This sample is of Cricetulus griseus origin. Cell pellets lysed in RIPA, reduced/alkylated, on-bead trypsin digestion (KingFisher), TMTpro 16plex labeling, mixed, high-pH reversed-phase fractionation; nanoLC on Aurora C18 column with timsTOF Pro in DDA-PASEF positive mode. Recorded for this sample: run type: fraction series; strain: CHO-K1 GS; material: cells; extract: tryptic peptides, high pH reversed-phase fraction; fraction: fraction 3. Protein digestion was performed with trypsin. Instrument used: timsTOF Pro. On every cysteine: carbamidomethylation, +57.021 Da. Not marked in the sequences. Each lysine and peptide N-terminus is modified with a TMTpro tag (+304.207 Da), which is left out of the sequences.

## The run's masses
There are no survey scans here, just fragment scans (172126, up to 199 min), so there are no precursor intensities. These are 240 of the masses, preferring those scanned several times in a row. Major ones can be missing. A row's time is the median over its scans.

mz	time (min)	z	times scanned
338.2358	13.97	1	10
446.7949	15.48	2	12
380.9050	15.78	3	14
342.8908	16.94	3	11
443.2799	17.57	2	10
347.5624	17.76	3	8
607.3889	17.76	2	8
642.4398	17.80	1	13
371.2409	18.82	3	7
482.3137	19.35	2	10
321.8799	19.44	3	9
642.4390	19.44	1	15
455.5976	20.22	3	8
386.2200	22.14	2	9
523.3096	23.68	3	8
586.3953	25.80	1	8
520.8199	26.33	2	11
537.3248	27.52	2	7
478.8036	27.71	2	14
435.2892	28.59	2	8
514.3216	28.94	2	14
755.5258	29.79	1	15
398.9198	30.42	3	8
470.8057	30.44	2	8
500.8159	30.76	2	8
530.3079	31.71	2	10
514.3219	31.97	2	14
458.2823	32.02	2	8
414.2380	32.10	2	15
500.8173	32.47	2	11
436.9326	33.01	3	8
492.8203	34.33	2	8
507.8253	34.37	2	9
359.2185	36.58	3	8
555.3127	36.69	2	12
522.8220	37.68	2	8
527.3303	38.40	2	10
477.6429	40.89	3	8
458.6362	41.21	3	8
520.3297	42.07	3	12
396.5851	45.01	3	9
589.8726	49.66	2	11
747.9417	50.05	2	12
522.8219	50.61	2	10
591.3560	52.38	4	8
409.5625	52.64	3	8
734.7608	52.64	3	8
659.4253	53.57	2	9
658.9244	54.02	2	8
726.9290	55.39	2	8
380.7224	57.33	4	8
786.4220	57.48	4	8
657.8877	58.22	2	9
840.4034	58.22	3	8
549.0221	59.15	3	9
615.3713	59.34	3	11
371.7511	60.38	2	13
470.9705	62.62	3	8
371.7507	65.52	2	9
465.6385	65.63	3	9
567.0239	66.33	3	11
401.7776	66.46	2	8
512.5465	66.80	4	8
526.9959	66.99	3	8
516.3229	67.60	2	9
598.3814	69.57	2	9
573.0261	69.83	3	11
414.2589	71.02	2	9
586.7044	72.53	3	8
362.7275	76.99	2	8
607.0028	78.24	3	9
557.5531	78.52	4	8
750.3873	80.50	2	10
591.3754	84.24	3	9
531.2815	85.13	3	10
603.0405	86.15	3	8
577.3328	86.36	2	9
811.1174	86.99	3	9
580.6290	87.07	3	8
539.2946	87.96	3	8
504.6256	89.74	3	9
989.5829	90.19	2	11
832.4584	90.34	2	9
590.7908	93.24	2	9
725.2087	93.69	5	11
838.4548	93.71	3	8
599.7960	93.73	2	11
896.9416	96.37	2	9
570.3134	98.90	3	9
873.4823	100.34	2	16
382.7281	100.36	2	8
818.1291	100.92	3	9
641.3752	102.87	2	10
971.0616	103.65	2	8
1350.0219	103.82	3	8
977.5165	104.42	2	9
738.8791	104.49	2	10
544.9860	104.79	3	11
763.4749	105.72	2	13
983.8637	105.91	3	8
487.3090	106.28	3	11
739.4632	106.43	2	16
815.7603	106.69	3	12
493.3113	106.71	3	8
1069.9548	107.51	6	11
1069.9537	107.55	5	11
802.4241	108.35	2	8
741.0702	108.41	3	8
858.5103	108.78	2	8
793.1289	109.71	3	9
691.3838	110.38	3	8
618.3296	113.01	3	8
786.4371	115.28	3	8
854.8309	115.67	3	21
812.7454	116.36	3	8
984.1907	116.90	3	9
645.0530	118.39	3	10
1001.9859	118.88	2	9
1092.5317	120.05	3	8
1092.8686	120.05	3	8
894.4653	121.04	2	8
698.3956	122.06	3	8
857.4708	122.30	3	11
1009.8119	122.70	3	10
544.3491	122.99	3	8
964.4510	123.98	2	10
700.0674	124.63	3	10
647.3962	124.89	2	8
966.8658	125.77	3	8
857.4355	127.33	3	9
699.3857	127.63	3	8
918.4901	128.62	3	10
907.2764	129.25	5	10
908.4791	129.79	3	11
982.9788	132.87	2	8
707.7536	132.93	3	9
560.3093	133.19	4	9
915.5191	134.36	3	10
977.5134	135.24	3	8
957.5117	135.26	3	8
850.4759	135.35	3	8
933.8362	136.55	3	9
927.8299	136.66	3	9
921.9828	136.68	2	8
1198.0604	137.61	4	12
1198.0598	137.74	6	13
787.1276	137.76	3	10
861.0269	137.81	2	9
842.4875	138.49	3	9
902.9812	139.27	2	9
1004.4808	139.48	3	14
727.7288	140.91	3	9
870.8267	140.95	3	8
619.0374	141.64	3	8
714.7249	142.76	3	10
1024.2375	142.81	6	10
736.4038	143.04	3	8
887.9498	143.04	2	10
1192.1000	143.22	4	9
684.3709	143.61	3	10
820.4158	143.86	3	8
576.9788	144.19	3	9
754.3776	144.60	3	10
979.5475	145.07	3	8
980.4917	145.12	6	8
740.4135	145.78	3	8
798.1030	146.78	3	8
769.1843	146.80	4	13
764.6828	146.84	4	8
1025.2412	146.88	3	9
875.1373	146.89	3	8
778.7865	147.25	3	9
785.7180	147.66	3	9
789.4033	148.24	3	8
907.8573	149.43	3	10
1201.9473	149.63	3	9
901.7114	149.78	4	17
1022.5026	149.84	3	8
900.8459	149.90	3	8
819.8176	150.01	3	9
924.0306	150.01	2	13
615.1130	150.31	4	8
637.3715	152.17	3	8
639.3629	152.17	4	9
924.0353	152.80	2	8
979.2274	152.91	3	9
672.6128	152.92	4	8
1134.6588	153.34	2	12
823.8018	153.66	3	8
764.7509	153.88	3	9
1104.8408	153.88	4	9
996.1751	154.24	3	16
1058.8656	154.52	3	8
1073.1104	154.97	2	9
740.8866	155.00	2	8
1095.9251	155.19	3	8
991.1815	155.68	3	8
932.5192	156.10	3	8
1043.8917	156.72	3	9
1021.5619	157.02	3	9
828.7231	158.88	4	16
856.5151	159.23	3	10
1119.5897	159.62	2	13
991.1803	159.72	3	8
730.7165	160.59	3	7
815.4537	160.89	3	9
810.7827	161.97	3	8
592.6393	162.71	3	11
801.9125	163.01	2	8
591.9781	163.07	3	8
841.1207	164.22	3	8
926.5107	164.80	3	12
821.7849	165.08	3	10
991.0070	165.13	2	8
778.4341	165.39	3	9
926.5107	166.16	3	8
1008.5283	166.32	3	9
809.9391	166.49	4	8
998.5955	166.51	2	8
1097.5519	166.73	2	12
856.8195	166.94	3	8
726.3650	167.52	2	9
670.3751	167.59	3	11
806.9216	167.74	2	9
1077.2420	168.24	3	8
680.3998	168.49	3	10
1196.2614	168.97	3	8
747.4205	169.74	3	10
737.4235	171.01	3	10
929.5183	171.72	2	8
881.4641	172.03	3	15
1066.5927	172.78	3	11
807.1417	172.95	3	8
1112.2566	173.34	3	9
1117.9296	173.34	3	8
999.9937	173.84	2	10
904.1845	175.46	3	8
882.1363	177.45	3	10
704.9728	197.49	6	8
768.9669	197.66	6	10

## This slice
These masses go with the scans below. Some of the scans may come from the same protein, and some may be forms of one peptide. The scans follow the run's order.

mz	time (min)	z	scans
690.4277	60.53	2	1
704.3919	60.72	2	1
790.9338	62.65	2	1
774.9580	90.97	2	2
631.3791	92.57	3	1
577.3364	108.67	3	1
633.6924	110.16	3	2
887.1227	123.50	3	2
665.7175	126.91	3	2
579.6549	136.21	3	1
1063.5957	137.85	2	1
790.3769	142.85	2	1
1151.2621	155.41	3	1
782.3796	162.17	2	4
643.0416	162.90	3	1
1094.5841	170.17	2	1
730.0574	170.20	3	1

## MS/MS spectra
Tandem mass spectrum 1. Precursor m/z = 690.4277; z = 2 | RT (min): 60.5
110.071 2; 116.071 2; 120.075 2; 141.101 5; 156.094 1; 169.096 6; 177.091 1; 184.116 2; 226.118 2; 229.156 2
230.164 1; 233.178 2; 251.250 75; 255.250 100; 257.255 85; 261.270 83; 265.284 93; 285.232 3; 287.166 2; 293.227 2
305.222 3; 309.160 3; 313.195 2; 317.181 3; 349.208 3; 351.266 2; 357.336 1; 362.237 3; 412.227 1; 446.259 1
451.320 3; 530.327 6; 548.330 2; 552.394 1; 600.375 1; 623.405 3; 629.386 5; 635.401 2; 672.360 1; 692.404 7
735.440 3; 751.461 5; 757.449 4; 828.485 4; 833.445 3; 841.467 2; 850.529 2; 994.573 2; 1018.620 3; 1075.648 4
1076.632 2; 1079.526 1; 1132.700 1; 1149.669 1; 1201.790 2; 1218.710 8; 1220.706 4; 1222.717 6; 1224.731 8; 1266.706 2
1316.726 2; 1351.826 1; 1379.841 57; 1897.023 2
Assigned peaks:
m/z 451.32: y1
m/z 623.41: y3
m/z 751.46: y4
m/z 850.53: y5
m/z 1018.62: y7
m/z 362.24: b1
m/z 530.33: b3
m/z 629.39: b4
m/z 757.45: b5
m/z 828.49: b6
m/z 1379.84: precursor
Best candidate: GPAVQATK - 90%
Source protein: Unconventional myosin-VI (Myo6, A0A8C2N7S4)

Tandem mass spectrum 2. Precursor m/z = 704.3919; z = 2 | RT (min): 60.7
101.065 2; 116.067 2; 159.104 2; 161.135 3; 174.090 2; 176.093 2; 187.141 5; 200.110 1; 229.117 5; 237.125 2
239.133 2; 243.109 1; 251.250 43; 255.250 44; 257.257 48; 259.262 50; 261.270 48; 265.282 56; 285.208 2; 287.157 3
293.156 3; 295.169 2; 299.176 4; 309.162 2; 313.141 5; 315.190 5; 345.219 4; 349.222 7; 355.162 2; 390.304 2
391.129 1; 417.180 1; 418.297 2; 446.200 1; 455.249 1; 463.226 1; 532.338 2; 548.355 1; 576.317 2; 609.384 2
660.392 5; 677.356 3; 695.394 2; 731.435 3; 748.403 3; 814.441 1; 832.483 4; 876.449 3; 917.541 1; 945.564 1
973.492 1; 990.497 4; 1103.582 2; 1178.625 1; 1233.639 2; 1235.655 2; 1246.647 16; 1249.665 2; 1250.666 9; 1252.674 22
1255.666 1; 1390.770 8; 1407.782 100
Assigned peaks:
m/z 463.23: y4
m/z 576.32: y5
m/z 677.36: y6
m/z 748.40: y7
m/z 876.45: y8
m/z 990.50: y9
m/z 418.30: b1
m/z 532.34: b2
m/z 660.39: b3
m/z 731.44: b4
m/z 832.48: b5
m/z 945.56: b6
m/z 446.20: y4-NH3
m/z 390.30: a1
m/z 695.39: precursor-H2O 2+
m/z 1407.78: precursor
Best candidate: LNQATISSNR - 80%
Source protein: Cytochrome c oxidase subunit 2 (COX2, Q8WBA9), if the peptide is right

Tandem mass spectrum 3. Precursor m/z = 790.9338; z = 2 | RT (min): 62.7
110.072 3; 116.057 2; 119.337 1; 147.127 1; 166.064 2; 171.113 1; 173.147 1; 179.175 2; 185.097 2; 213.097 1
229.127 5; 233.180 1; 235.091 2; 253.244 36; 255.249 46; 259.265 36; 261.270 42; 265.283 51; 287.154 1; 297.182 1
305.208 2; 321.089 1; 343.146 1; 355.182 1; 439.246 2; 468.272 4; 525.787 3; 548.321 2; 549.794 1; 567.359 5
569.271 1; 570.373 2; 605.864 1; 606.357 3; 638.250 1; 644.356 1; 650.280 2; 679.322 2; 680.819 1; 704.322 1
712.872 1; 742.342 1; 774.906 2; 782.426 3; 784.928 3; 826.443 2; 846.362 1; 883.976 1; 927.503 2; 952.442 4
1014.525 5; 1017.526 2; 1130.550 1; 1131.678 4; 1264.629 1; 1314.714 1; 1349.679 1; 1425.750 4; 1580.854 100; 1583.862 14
Assigned peaks:
m/z 826.44: y4
m/z 1014.53: y6
m/z 1130.55: b7
m/z 782.43: precursor-NH3 2+
m/z 1580.85: precursor
Best candidate: YVSTTNCK - 90%
Source protein: protein-lysine 6-oxidase (Loxl1, A0A8C2MFG0)

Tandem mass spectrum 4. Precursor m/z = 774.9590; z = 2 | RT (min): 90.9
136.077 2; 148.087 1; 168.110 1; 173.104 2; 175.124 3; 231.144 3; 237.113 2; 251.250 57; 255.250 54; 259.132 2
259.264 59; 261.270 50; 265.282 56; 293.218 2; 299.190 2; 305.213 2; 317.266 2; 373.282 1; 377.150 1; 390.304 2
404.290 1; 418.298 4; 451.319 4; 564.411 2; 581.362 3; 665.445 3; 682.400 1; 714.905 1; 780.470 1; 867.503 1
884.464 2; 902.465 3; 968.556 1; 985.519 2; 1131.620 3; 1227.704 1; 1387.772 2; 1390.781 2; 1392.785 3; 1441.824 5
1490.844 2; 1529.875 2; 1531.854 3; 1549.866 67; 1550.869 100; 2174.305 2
Assigned peaks:
m/z 451.32: y1
m/z 564.41: y2
m/z 665.45: y3
m/z 780.47: y4
m/z 867.50: y5
m/z 968.56: y6
m/z 1131.62: y7
m/z 418.30: b1
m/z 581.36: b2
m/z 682.40: b3
m/z 884.46: b5
m/z 985.52: b6
m/z 390.30: a1
m/z 136.08: Y immonium
m/z 305.21: intact tag
Best candidate: IYTSDTIK - 90%
Source protein: Unconventional myosin-VI (Myo6, A0A8C2N7S4)

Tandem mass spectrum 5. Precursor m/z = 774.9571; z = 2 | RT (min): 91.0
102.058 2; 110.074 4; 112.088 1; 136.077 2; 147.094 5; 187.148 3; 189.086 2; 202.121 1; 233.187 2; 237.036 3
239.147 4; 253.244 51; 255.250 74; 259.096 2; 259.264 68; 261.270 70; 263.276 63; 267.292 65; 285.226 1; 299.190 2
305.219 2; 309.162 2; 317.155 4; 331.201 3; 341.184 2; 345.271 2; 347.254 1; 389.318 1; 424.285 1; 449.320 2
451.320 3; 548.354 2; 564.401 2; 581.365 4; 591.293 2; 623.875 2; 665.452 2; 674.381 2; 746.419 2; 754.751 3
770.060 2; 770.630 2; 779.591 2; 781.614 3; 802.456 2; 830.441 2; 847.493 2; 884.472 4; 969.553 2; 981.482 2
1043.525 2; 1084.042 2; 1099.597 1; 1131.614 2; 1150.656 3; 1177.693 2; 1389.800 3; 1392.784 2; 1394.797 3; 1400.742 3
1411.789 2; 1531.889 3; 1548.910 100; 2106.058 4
Same precursor as scan 4 and at about the same time. The peaks in common include scan 4's b2, b5, y1, y2, y3 and y7.
Assigned peaks:
m/z 451.32: y1
m/z 564.40: y2
m/z 665.45: y3
m/z 1131.61: y7
m/z 581.37: b2
m/z 884.47: b5
m/z 1548.91: precursor
m/z 136.08: Y immonium
Best candidate: IYTSDTIK - 90%
Source protein: Unconventional myosin-VI (Myo6, A0A8C2N7S4)

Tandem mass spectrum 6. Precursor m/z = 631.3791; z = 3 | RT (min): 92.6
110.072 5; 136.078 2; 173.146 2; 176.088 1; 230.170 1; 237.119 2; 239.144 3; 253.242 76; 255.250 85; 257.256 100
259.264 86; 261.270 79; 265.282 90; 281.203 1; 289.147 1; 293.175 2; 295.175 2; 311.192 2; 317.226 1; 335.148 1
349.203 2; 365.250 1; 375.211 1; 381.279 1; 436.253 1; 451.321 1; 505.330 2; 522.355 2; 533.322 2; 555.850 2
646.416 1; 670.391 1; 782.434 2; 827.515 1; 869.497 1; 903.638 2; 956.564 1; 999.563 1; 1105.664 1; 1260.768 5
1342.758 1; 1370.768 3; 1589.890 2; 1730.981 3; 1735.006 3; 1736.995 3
Assigned peaks:
m/z 451.32: y1
m/z 522.36: y2
m/z 782.43: y4
m/z 436.25: b1
m/z 555.85: b4 2+
m/z 1370.77: b6
m/z 505.33: y2-NH3
Best candidate: MKLEMEAK - 90%
Source protein: Unconventional myosin-VI (Myo6, A0A8C2N7S4)

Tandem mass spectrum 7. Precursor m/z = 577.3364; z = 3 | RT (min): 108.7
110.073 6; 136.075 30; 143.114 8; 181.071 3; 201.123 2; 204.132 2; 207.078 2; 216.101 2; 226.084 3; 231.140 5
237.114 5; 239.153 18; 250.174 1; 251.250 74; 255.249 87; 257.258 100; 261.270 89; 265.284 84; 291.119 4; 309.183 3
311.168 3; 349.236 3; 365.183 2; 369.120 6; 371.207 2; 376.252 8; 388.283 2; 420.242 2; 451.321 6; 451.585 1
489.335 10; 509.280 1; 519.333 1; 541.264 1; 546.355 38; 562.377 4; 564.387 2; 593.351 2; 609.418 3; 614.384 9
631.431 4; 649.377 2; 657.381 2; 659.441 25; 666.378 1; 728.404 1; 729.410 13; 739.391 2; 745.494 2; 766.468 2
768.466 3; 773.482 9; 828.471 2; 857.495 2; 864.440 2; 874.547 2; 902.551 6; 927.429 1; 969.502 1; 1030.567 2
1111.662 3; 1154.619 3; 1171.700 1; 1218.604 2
Assigned peaks:
m/z 451.32: y1
m/z 614.38: y2
m/z 729.41: y3
m/z 828.47: y4
m/z 376.25: b1
m/z 489.34: b2
m/z 546.36: b3
m/z 659.44: b4
m/z 773.48: b5
m/z 745.49: a5
m/z 136.08: Y immonium
Best candidate: ALGLNEVDYK - 99%
Source protein: Unconventional myosin-VI (Myo6, A0A8C2N7S4)

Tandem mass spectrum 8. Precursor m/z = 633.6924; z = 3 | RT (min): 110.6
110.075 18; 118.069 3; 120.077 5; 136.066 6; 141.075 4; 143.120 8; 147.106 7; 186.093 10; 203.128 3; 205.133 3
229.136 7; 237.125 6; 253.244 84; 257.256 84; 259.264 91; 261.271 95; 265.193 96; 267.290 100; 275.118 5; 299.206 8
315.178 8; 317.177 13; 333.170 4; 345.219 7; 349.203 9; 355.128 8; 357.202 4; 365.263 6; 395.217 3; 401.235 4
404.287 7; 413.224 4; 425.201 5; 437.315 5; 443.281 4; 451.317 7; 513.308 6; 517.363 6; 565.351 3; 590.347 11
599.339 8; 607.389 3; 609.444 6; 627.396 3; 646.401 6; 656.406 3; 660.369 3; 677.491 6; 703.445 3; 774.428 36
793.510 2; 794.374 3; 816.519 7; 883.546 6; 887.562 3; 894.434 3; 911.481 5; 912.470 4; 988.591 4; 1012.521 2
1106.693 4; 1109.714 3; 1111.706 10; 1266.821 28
Assigned peaks:
m/z 660.37: y6
m/z 911.48: y8
m/z 1012.52: y9
m/z 404.29: b1
m/z 517.36: b2
m/z 646.40: b3
m/z 887.56: b5
m/z 988.59: b6
m/z 237.13: y4-NH3 2+
m/z 894.43: y8-NH3
Best candidate: VLEQLTHNAVVESR - 90%
Source protein: Intraflagellar transport protein 122 homolog (Ift122, A0A9J7GF91)

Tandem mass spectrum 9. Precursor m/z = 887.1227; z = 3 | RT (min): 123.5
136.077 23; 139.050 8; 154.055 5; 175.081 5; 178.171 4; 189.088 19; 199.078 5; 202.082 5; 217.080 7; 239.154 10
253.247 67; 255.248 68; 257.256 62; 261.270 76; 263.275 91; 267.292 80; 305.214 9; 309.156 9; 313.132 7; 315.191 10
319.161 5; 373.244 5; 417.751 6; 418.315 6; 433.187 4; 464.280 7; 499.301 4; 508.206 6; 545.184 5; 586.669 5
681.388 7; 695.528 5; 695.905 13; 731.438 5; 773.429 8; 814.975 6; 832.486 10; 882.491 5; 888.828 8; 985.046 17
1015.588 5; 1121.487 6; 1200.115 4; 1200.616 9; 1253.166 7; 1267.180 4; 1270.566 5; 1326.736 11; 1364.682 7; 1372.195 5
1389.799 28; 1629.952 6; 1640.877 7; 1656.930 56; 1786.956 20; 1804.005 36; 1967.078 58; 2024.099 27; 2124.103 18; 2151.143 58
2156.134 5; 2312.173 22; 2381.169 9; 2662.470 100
Assigned peaks:
m/z 508.21: y4
m/z 1270.57: y11
m/z 731.44: b4
m/z 832.49: b5
m/z 1389.80: b10
m/z 1656.93: b13
m/z 1804.01: b14
m/z 1967.08: b15
m/z 2024.10: b16
m/z 2312.17: b18
m/z 1200.12: b19 2+
m/z 1015.59: b7-NH3
m/z 1786.96: b14-NH3
m/z 2381.17: b19-H2O
m/z 136.08: Y immonium
m/z 305.21: intact tag
m/z 1200.62: b19 2+ iso1
Best candidate: LNQATISSNRPGLFYGQCSEI - 98%
Source protein: Cytochrome c oxidase subunit 2 (COX2, Q8WBA9)

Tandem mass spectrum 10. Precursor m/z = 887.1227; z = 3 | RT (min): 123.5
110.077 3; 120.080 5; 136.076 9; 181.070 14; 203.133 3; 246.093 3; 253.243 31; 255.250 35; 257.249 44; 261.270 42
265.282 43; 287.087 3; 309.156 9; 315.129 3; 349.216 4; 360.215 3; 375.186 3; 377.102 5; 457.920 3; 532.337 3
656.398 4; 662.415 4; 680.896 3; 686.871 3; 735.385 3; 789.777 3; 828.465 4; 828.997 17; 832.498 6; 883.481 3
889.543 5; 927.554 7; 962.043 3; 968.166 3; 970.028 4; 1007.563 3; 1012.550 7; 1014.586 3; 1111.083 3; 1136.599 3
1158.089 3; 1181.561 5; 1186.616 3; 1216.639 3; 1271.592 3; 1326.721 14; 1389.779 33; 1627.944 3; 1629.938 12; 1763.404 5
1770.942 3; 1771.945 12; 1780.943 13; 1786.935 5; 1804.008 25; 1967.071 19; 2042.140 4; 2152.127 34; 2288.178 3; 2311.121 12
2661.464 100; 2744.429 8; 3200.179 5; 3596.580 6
The same precursor as scan 9 and at about the same time. The peaks in common include that scan's b10, b14 and b15.
Assigned peaks:
m/z 532.34: b2
m/z 1389.78: b10
m/z 1804.01: b14
m/z 1967.07: b15
m/z 1012.55: b16 2+
m/z 927.55: b6-H2O
m/z 1014.59: b7-H2O
m/z 120.08: F immonium
m/z 136.08: Y immonium
Best candidate: LNQATISSNRPGLFYGQCSEI - 80%
Source protein: Cytochrome c oxidase subunit 2 (COX2, Q8WBA9), if the peptide is right

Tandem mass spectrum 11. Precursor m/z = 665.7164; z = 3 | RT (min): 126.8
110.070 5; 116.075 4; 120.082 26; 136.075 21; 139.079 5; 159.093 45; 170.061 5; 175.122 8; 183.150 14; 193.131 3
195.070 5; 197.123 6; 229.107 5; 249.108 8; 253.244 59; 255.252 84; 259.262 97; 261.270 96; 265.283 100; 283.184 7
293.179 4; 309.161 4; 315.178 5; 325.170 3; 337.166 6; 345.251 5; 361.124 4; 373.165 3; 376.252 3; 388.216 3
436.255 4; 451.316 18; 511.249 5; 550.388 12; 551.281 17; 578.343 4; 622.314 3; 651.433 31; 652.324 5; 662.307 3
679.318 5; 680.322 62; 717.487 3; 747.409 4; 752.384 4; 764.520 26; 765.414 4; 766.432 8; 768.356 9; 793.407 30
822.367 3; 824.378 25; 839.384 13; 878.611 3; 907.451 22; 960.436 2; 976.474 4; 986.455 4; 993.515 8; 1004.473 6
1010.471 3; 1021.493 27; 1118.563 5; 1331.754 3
Assigned peaks:
m/z 451.32: y1
m/z 550.39: y2
m/z 651.43: y3
m/z 764.52: y4
m/z 436.26: b1
m/z 551.28: b2
m/z 680.32: b3
m/z 793.41: b4
m/z 907.45: b5
m/z 1021.49: b6
m/z 662.31: b3-H2O
m/z 1004.47: b6-NH3
m/z 652.32: a3
m/z 765.41: a4
Best candidate: MDEINNPIITVK - 99%
Source protein: Cytochrome c oxidase subunit 2 (COX2, Q8WBA9)

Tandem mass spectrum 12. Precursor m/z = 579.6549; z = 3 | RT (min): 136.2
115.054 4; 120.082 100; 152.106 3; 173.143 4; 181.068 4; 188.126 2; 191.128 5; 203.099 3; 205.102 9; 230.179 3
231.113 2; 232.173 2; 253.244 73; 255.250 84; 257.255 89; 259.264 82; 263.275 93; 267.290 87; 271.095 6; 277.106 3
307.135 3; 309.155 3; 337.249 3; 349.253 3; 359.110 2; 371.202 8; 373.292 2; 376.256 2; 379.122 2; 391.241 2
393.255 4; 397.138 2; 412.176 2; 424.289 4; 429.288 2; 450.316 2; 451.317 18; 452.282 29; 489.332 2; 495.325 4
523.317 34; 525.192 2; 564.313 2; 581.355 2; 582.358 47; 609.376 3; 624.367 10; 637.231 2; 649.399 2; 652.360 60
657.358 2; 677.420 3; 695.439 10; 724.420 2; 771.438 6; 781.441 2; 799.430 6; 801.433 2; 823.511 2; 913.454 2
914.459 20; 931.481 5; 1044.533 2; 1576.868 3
Assigned peaks:
m/z 451.32: y1
m/z 582.36: y2
m/z 695.44: y3
m/z 823.51: y4
m/z 452.28: b1
m/z 523.32: b2
m/z 652.36: b3
m/z 799.43: b4
m/z 914.46: b5
m/z 424.29: a1
m/z 495.33: a2
m/z 624.37: a3
m/z 771.44: a4
m/z 120.08: F immonium
Best candidate: FAEFDQIMK - 99%
Source protein: Unconventional myosin-VI (Myo6, A0A8C2N7S4)

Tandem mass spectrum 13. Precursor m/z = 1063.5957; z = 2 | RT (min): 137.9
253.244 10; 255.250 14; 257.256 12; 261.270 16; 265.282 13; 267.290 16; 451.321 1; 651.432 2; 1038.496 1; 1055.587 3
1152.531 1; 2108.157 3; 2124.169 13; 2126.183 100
Relative to scan 11, the neutral mass is about 131.05 Da heavier. Recurring here: scan 11's y1 and y3. Shifted by that mass: scan 11's b5 to 1038.50 (b6 here), b6 to 1152.53 (b7 here).
Assigned peaks:
m/z 451.32: y1
m/z 651.43: y3
m/z 1038.50: b6
m/z 1152.53: b7
m/z 2126.18: precursor
Best candidate: MMDEINNPIITVK - 90%
Source protein: Cytochrome c oxidase subunit 2 (COX2, Q8WBA9)

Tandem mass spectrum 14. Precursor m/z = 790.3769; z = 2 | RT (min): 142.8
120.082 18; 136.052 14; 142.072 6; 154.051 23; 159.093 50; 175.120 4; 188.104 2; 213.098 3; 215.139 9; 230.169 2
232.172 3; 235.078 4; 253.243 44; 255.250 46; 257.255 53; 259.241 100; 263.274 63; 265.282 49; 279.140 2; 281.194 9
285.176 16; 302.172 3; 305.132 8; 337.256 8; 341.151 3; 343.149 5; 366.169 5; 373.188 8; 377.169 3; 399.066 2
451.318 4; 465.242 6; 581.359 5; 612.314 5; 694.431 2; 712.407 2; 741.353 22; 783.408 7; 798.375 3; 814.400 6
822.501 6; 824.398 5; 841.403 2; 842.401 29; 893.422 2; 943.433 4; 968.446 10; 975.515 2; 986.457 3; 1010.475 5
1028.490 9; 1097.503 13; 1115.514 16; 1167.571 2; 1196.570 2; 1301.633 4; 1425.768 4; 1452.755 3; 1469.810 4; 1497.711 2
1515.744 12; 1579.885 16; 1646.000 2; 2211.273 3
Assigned peaks:
m/z 279.14: y2
m/z 366.17: y3
m/z 968.45: y8
m/z 465.24: b1
m/z 612.31: b2
m/z 741.35: b3
m/z 842.40: b4
m/z 1028.49: b5
m/z 1115.51: b6
m/z 1301.63: b8
m/z 215.14: y2-CH4SO
m/z 302.17: y3-CH4SO
m/z 824.40: b4-H2O
m/z 1010.48: b5-H2O
m/z 1097.50: b6-H2O
m/z 1196.57: b7-H2O
m/z 373.19: WSV internal
m/z 120.08: F immonium
m/z 159.09: W immonium
Best candidate: CFETWSVSM[Oxidation]I - 99%
Source protein: Cytochrome c oxidase subunit 2 (COX2, Q8WBA9)

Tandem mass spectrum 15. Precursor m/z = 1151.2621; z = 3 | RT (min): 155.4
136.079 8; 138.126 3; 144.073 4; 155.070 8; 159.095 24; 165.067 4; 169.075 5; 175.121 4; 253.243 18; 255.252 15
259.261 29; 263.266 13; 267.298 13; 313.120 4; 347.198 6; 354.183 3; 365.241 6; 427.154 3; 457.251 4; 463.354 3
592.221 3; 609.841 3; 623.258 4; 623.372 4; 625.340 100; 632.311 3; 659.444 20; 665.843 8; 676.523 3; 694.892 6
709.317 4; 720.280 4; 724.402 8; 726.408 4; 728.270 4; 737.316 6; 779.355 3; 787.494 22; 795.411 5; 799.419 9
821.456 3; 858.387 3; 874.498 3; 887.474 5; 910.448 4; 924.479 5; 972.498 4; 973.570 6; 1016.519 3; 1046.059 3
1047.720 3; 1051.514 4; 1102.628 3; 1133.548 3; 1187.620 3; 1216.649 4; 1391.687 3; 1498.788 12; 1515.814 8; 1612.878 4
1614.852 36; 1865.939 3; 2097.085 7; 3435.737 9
Assigned peaks:
m/z 175.12: y1
m/z 457.25: y4
m/z 625.34: y6
m/z 724.40: y7
m/z 887.47: y8
m/z 1016.52: y9
m/z 659.44: b3
m/z 787.49: b4
m/z 973.57: b5
m/z 1102.63: b6
m/z 1216.65: b7
m/z 1515.81: b10
m/z 1614.85: b11
m/z 910.45: y17-H2O 2+
m/z 1498.79: b10-NH3
Best candidate: QLIQWENNGQVYSLLNSGSEYVPAGPQR - 90%
Source protein: protein-lysine 6-oxidase (Loxl1, A0A8C2MFG0)

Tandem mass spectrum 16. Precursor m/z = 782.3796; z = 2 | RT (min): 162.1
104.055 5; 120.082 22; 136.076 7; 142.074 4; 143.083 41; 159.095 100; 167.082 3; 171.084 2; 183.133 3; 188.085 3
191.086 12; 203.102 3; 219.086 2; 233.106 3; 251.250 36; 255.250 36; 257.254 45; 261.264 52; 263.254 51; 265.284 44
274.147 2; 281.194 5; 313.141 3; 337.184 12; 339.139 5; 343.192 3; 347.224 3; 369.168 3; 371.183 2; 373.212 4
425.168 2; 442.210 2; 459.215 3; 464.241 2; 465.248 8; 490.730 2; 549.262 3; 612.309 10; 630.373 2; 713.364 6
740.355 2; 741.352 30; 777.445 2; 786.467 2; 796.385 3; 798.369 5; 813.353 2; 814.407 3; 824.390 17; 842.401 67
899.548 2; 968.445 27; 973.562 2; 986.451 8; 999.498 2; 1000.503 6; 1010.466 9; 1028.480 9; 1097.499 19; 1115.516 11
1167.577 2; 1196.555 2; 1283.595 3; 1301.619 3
Relative to scan 14, the neutral mass is about 15.99 Da lighter. Recurring here: scan 14's b1, b2, b3, b4, b5, b6 and b8.
Assigned peaks:
m/z 465.25: b1
m/z 612.31: b2
m/z 741.35: b3
m/z 842.40: b4
m/z 1028.48: b5
m/z 1115.52: b6
m/z 1301.62: b8
m/z 824.39: b4-H2O
m/z 1010.47: b5-H2O
m/z 1097.50: b6-H2O
m/z 1196.56: b7-H2O
m/z 1283.60: b8-H2O
m/z 713.36: a3
m/z 814.41: a4
m/z 104.06: M immonium
m/z 120.08: F immonium
Best candidate: CFETWSVSMI - 99%
Source protein: Cytochrome c oxidase subunit 2 (COX2, Q8WBA9)

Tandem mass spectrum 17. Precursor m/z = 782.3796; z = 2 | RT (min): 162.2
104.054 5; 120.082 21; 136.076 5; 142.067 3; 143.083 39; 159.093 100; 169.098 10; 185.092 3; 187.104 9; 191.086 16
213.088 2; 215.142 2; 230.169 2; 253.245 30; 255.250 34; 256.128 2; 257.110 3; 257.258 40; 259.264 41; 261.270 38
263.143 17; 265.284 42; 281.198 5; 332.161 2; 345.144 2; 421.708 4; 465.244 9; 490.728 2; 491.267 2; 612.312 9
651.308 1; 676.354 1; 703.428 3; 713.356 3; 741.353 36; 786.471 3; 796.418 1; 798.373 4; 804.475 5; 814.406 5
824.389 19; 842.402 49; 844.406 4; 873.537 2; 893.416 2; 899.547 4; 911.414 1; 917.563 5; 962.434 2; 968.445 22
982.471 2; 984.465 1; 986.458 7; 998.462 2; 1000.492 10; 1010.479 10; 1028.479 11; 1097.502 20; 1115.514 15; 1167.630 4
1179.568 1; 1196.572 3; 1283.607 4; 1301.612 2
Same precursor as scan 16 and at about the same time. Recurring here: scan 16's b1, b2, b3, b4, b5, b6 and b8.
Assigned peaks:
m/z 263.14: y2
m/z 465.24: b1
m/z 612.31: b2
m/z 741.35: b3
m/z 842.40: b4
m/z 1028.48: b5
m/z 1115.51: b6
m/z 1301.61: b8
m/z 332.16: y3-H2O
m/z 824.39: b4-H2O
m/z 1010.48: b5-H2O
m/z 1097.50: b6-H2O
m/z 1196.57: b7-H2O
m/z 1283.61: b8-H2O
m/z 713.36: a3
m/z 814.41: a4
m/z 1000.49: a5
m/z 104.05: M immonium
m/z 120.08: F immonium
m/z 159.09: W immonium
Best candidate: CFETWSVSMI - 99%
Source protein: Cytochrome c oxidase subunit 2 (COX2, Q8WBA9)

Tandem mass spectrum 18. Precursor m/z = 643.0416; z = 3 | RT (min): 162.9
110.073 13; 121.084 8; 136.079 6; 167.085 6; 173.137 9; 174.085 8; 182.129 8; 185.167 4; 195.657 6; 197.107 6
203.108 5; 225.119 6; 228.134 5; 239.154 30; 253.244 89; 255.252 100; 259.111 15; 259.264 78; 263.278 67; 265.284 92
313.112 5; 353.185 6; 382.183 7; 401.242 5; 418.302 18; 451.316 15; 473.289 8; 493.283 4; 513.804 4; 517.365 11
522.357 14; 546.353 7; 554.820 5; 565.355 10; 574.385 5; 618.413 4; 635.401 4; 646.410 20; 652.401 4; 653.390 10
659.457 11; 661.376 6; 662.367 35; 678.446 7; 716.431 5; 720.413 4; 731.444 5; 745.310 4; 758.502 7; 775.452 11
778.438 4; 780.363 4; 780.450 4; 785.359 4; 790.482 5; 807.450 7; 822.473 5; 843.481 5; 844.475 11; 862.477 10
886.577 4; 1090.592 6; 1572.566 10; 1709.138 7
Assigned peaks:
m/z 451.32: y1
m/z 522.36: y2
m/z 653.39: y3
m/z 662.37: b3
m/z 775.45: b4
m/z 862.48: b5
m/z 1090.59: b7
m/z 844.48: b5-H2O
Best candidate: DLEISIDALMAK - 90%
Source protein: Unconventional myosin-VI (Myo6, A0A8C2N7S4)

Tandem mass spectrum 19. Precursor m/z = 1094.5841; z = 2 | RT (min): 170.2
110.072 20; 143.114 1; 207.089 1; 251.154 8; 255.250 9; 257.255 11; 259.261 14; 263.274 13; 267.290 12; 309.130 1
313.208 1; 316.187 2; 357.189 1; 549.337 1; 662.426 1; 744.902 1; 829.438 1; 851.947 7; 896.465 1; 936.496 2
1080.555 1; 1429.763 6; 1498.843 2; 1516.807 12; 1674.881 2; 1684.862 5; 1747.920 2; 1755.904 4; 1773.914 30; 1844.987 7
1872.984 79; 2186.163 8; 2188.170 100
Assigned peaks:
m/z 316.19: y3
m/z 896.47: y8
m/z 549.34: b2
m/z 662.43: b3
m/z 1080.56: b7
m/z 1429.76: b10
m/z 1516.81: b11
m/z 851.95: b12 2+
m/z 1773.91: b13
m/z 1872.98: b14
m/z 1684.86: b12-H2O
m/z 1755.90: b13-H2O
m/z 1844.99: a14
m/z 2188.17: precursor
m/z 110.07: H immonium
Best candidate: MLISSEDVLHSWAVPSL - 99%
Source protein: Cytochrome c oxidase subunit 2 (COX2, Q8WBA9)

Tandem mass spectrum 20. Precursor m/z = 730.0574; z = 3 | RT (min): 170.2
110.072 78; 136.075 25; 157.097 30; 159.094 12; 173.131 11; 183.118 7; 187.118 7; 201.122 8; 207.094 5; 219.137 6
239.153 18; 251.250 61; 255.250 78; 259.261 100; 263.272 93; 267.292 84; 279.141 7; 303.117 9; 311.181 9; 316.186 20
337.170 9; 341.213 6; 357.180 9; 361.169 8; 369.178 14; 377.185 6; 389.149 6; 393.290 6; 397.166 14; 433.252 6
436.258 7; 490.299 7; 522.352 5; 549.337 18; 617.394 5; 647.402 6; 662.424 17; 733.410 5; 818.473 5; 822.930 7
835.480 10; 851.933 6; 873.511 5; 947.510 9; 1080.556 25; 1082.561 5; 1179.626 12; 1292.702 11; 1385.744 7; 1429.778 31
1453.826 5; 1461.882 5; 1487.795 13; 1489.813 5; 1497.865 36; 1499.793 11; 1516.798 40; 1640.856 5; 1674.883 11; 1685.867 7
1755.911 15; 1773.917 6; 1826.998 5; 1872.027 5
The same neutral mass as scan 19, in a different charge state and at about the same time. Recurring here: that scan's b2, b3, b7, b10, b11, b12 2+, b13 and y3.
Assigned peaks:
m/z 219.14: y2
m/z 316.19: y3
m/z 436.26: b1
m/z 549.34: b2
m/z 662.42: b3
m/z 1080.56: b7
m/z 1179.63: b8
m/z 1292.70: b9
m/z 1429.78: b10
m/z 1516.80: b11
m/z 851.93: b12 2+
m/z 1773.92: b13
m/z 201.12: y2-H2O
m/z 818.47: b5-H2O
m/z 947.51: b6-H2O
m/z 1755.91: b13-H2O
m/z 110.07: H immonium
m/z 159.09: W immonium
Best candidate: MLISSEDVLHSWAVPSL - 99%
Source protein: Cytochrome c oxidase subunit 2 (COX2, Q8WBA9)

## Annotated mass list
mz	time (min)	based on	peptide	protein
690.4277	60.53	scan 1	GPAVQATK	Myo6
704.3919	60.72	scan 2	LNQATISSNR (uncertain)	COX2, if the peptide is right
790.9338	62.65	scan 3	YVSTTNCK	Loxl1
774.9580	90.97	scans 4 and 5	IYTSDTIK	Myo6
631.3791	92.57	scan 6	MKLEMEAK	Myo6
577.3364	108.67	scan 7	ALGLNEVDYK	Myo6
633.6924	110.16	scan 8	VLEQLTHNAVVESR	Ift122
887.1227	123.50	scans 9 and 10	LNQATISSNRPGLFYGQCSEI	COX2
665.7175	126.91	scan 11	MDEINNPIITVK	COX2
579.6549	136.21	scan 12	FAEFDQIMK	Myo6
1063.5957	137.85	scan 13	MMDEINNPIITVK	COX2
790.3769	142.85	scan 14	CFETWSVSM[Oxidation]I	COX2
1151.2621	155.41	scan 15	QLIQWENNGQVYSLLNSGSEYVPAGPQR	Loxl1
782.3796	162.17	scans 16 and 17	CFETWSVSMI	COX2
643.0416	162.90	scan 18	DLEISIDALMAK	Myo6
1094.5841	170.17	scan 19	MLISSEDVLHSWAVPSL	COX2
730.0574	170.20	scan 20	MLISSEDVLHSWAVPSL	COX2

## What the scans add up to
- Scans 1, 4, 5, 6, 7, 12 and 18: 6 peptides of Unconventional myosin-VI (Myo6, A0A8C2N7S4). These scans cover residues 106-113, 741-750, 763-771, 873-884, 956-963 and 1069-1076 of its 1294 residues.
- Scans 3 and 15: 2 peptides of protein-lysine 6-oxidase (Loxl1, A0A8C2MFG0). These scans cover residues 41-68 and 595-602 of its 606 residues.
- Scans 9, 11, 13, 14, 16, 17, 19 and 20: 5 peptides of Cytochrome c oxidase subunit 2 (COX2, Q8WBA9). These scans cover residues 86-98, 152-168, 179-199 and 218-227 of its 227 residues. Scans 2 and 10 may belong here too.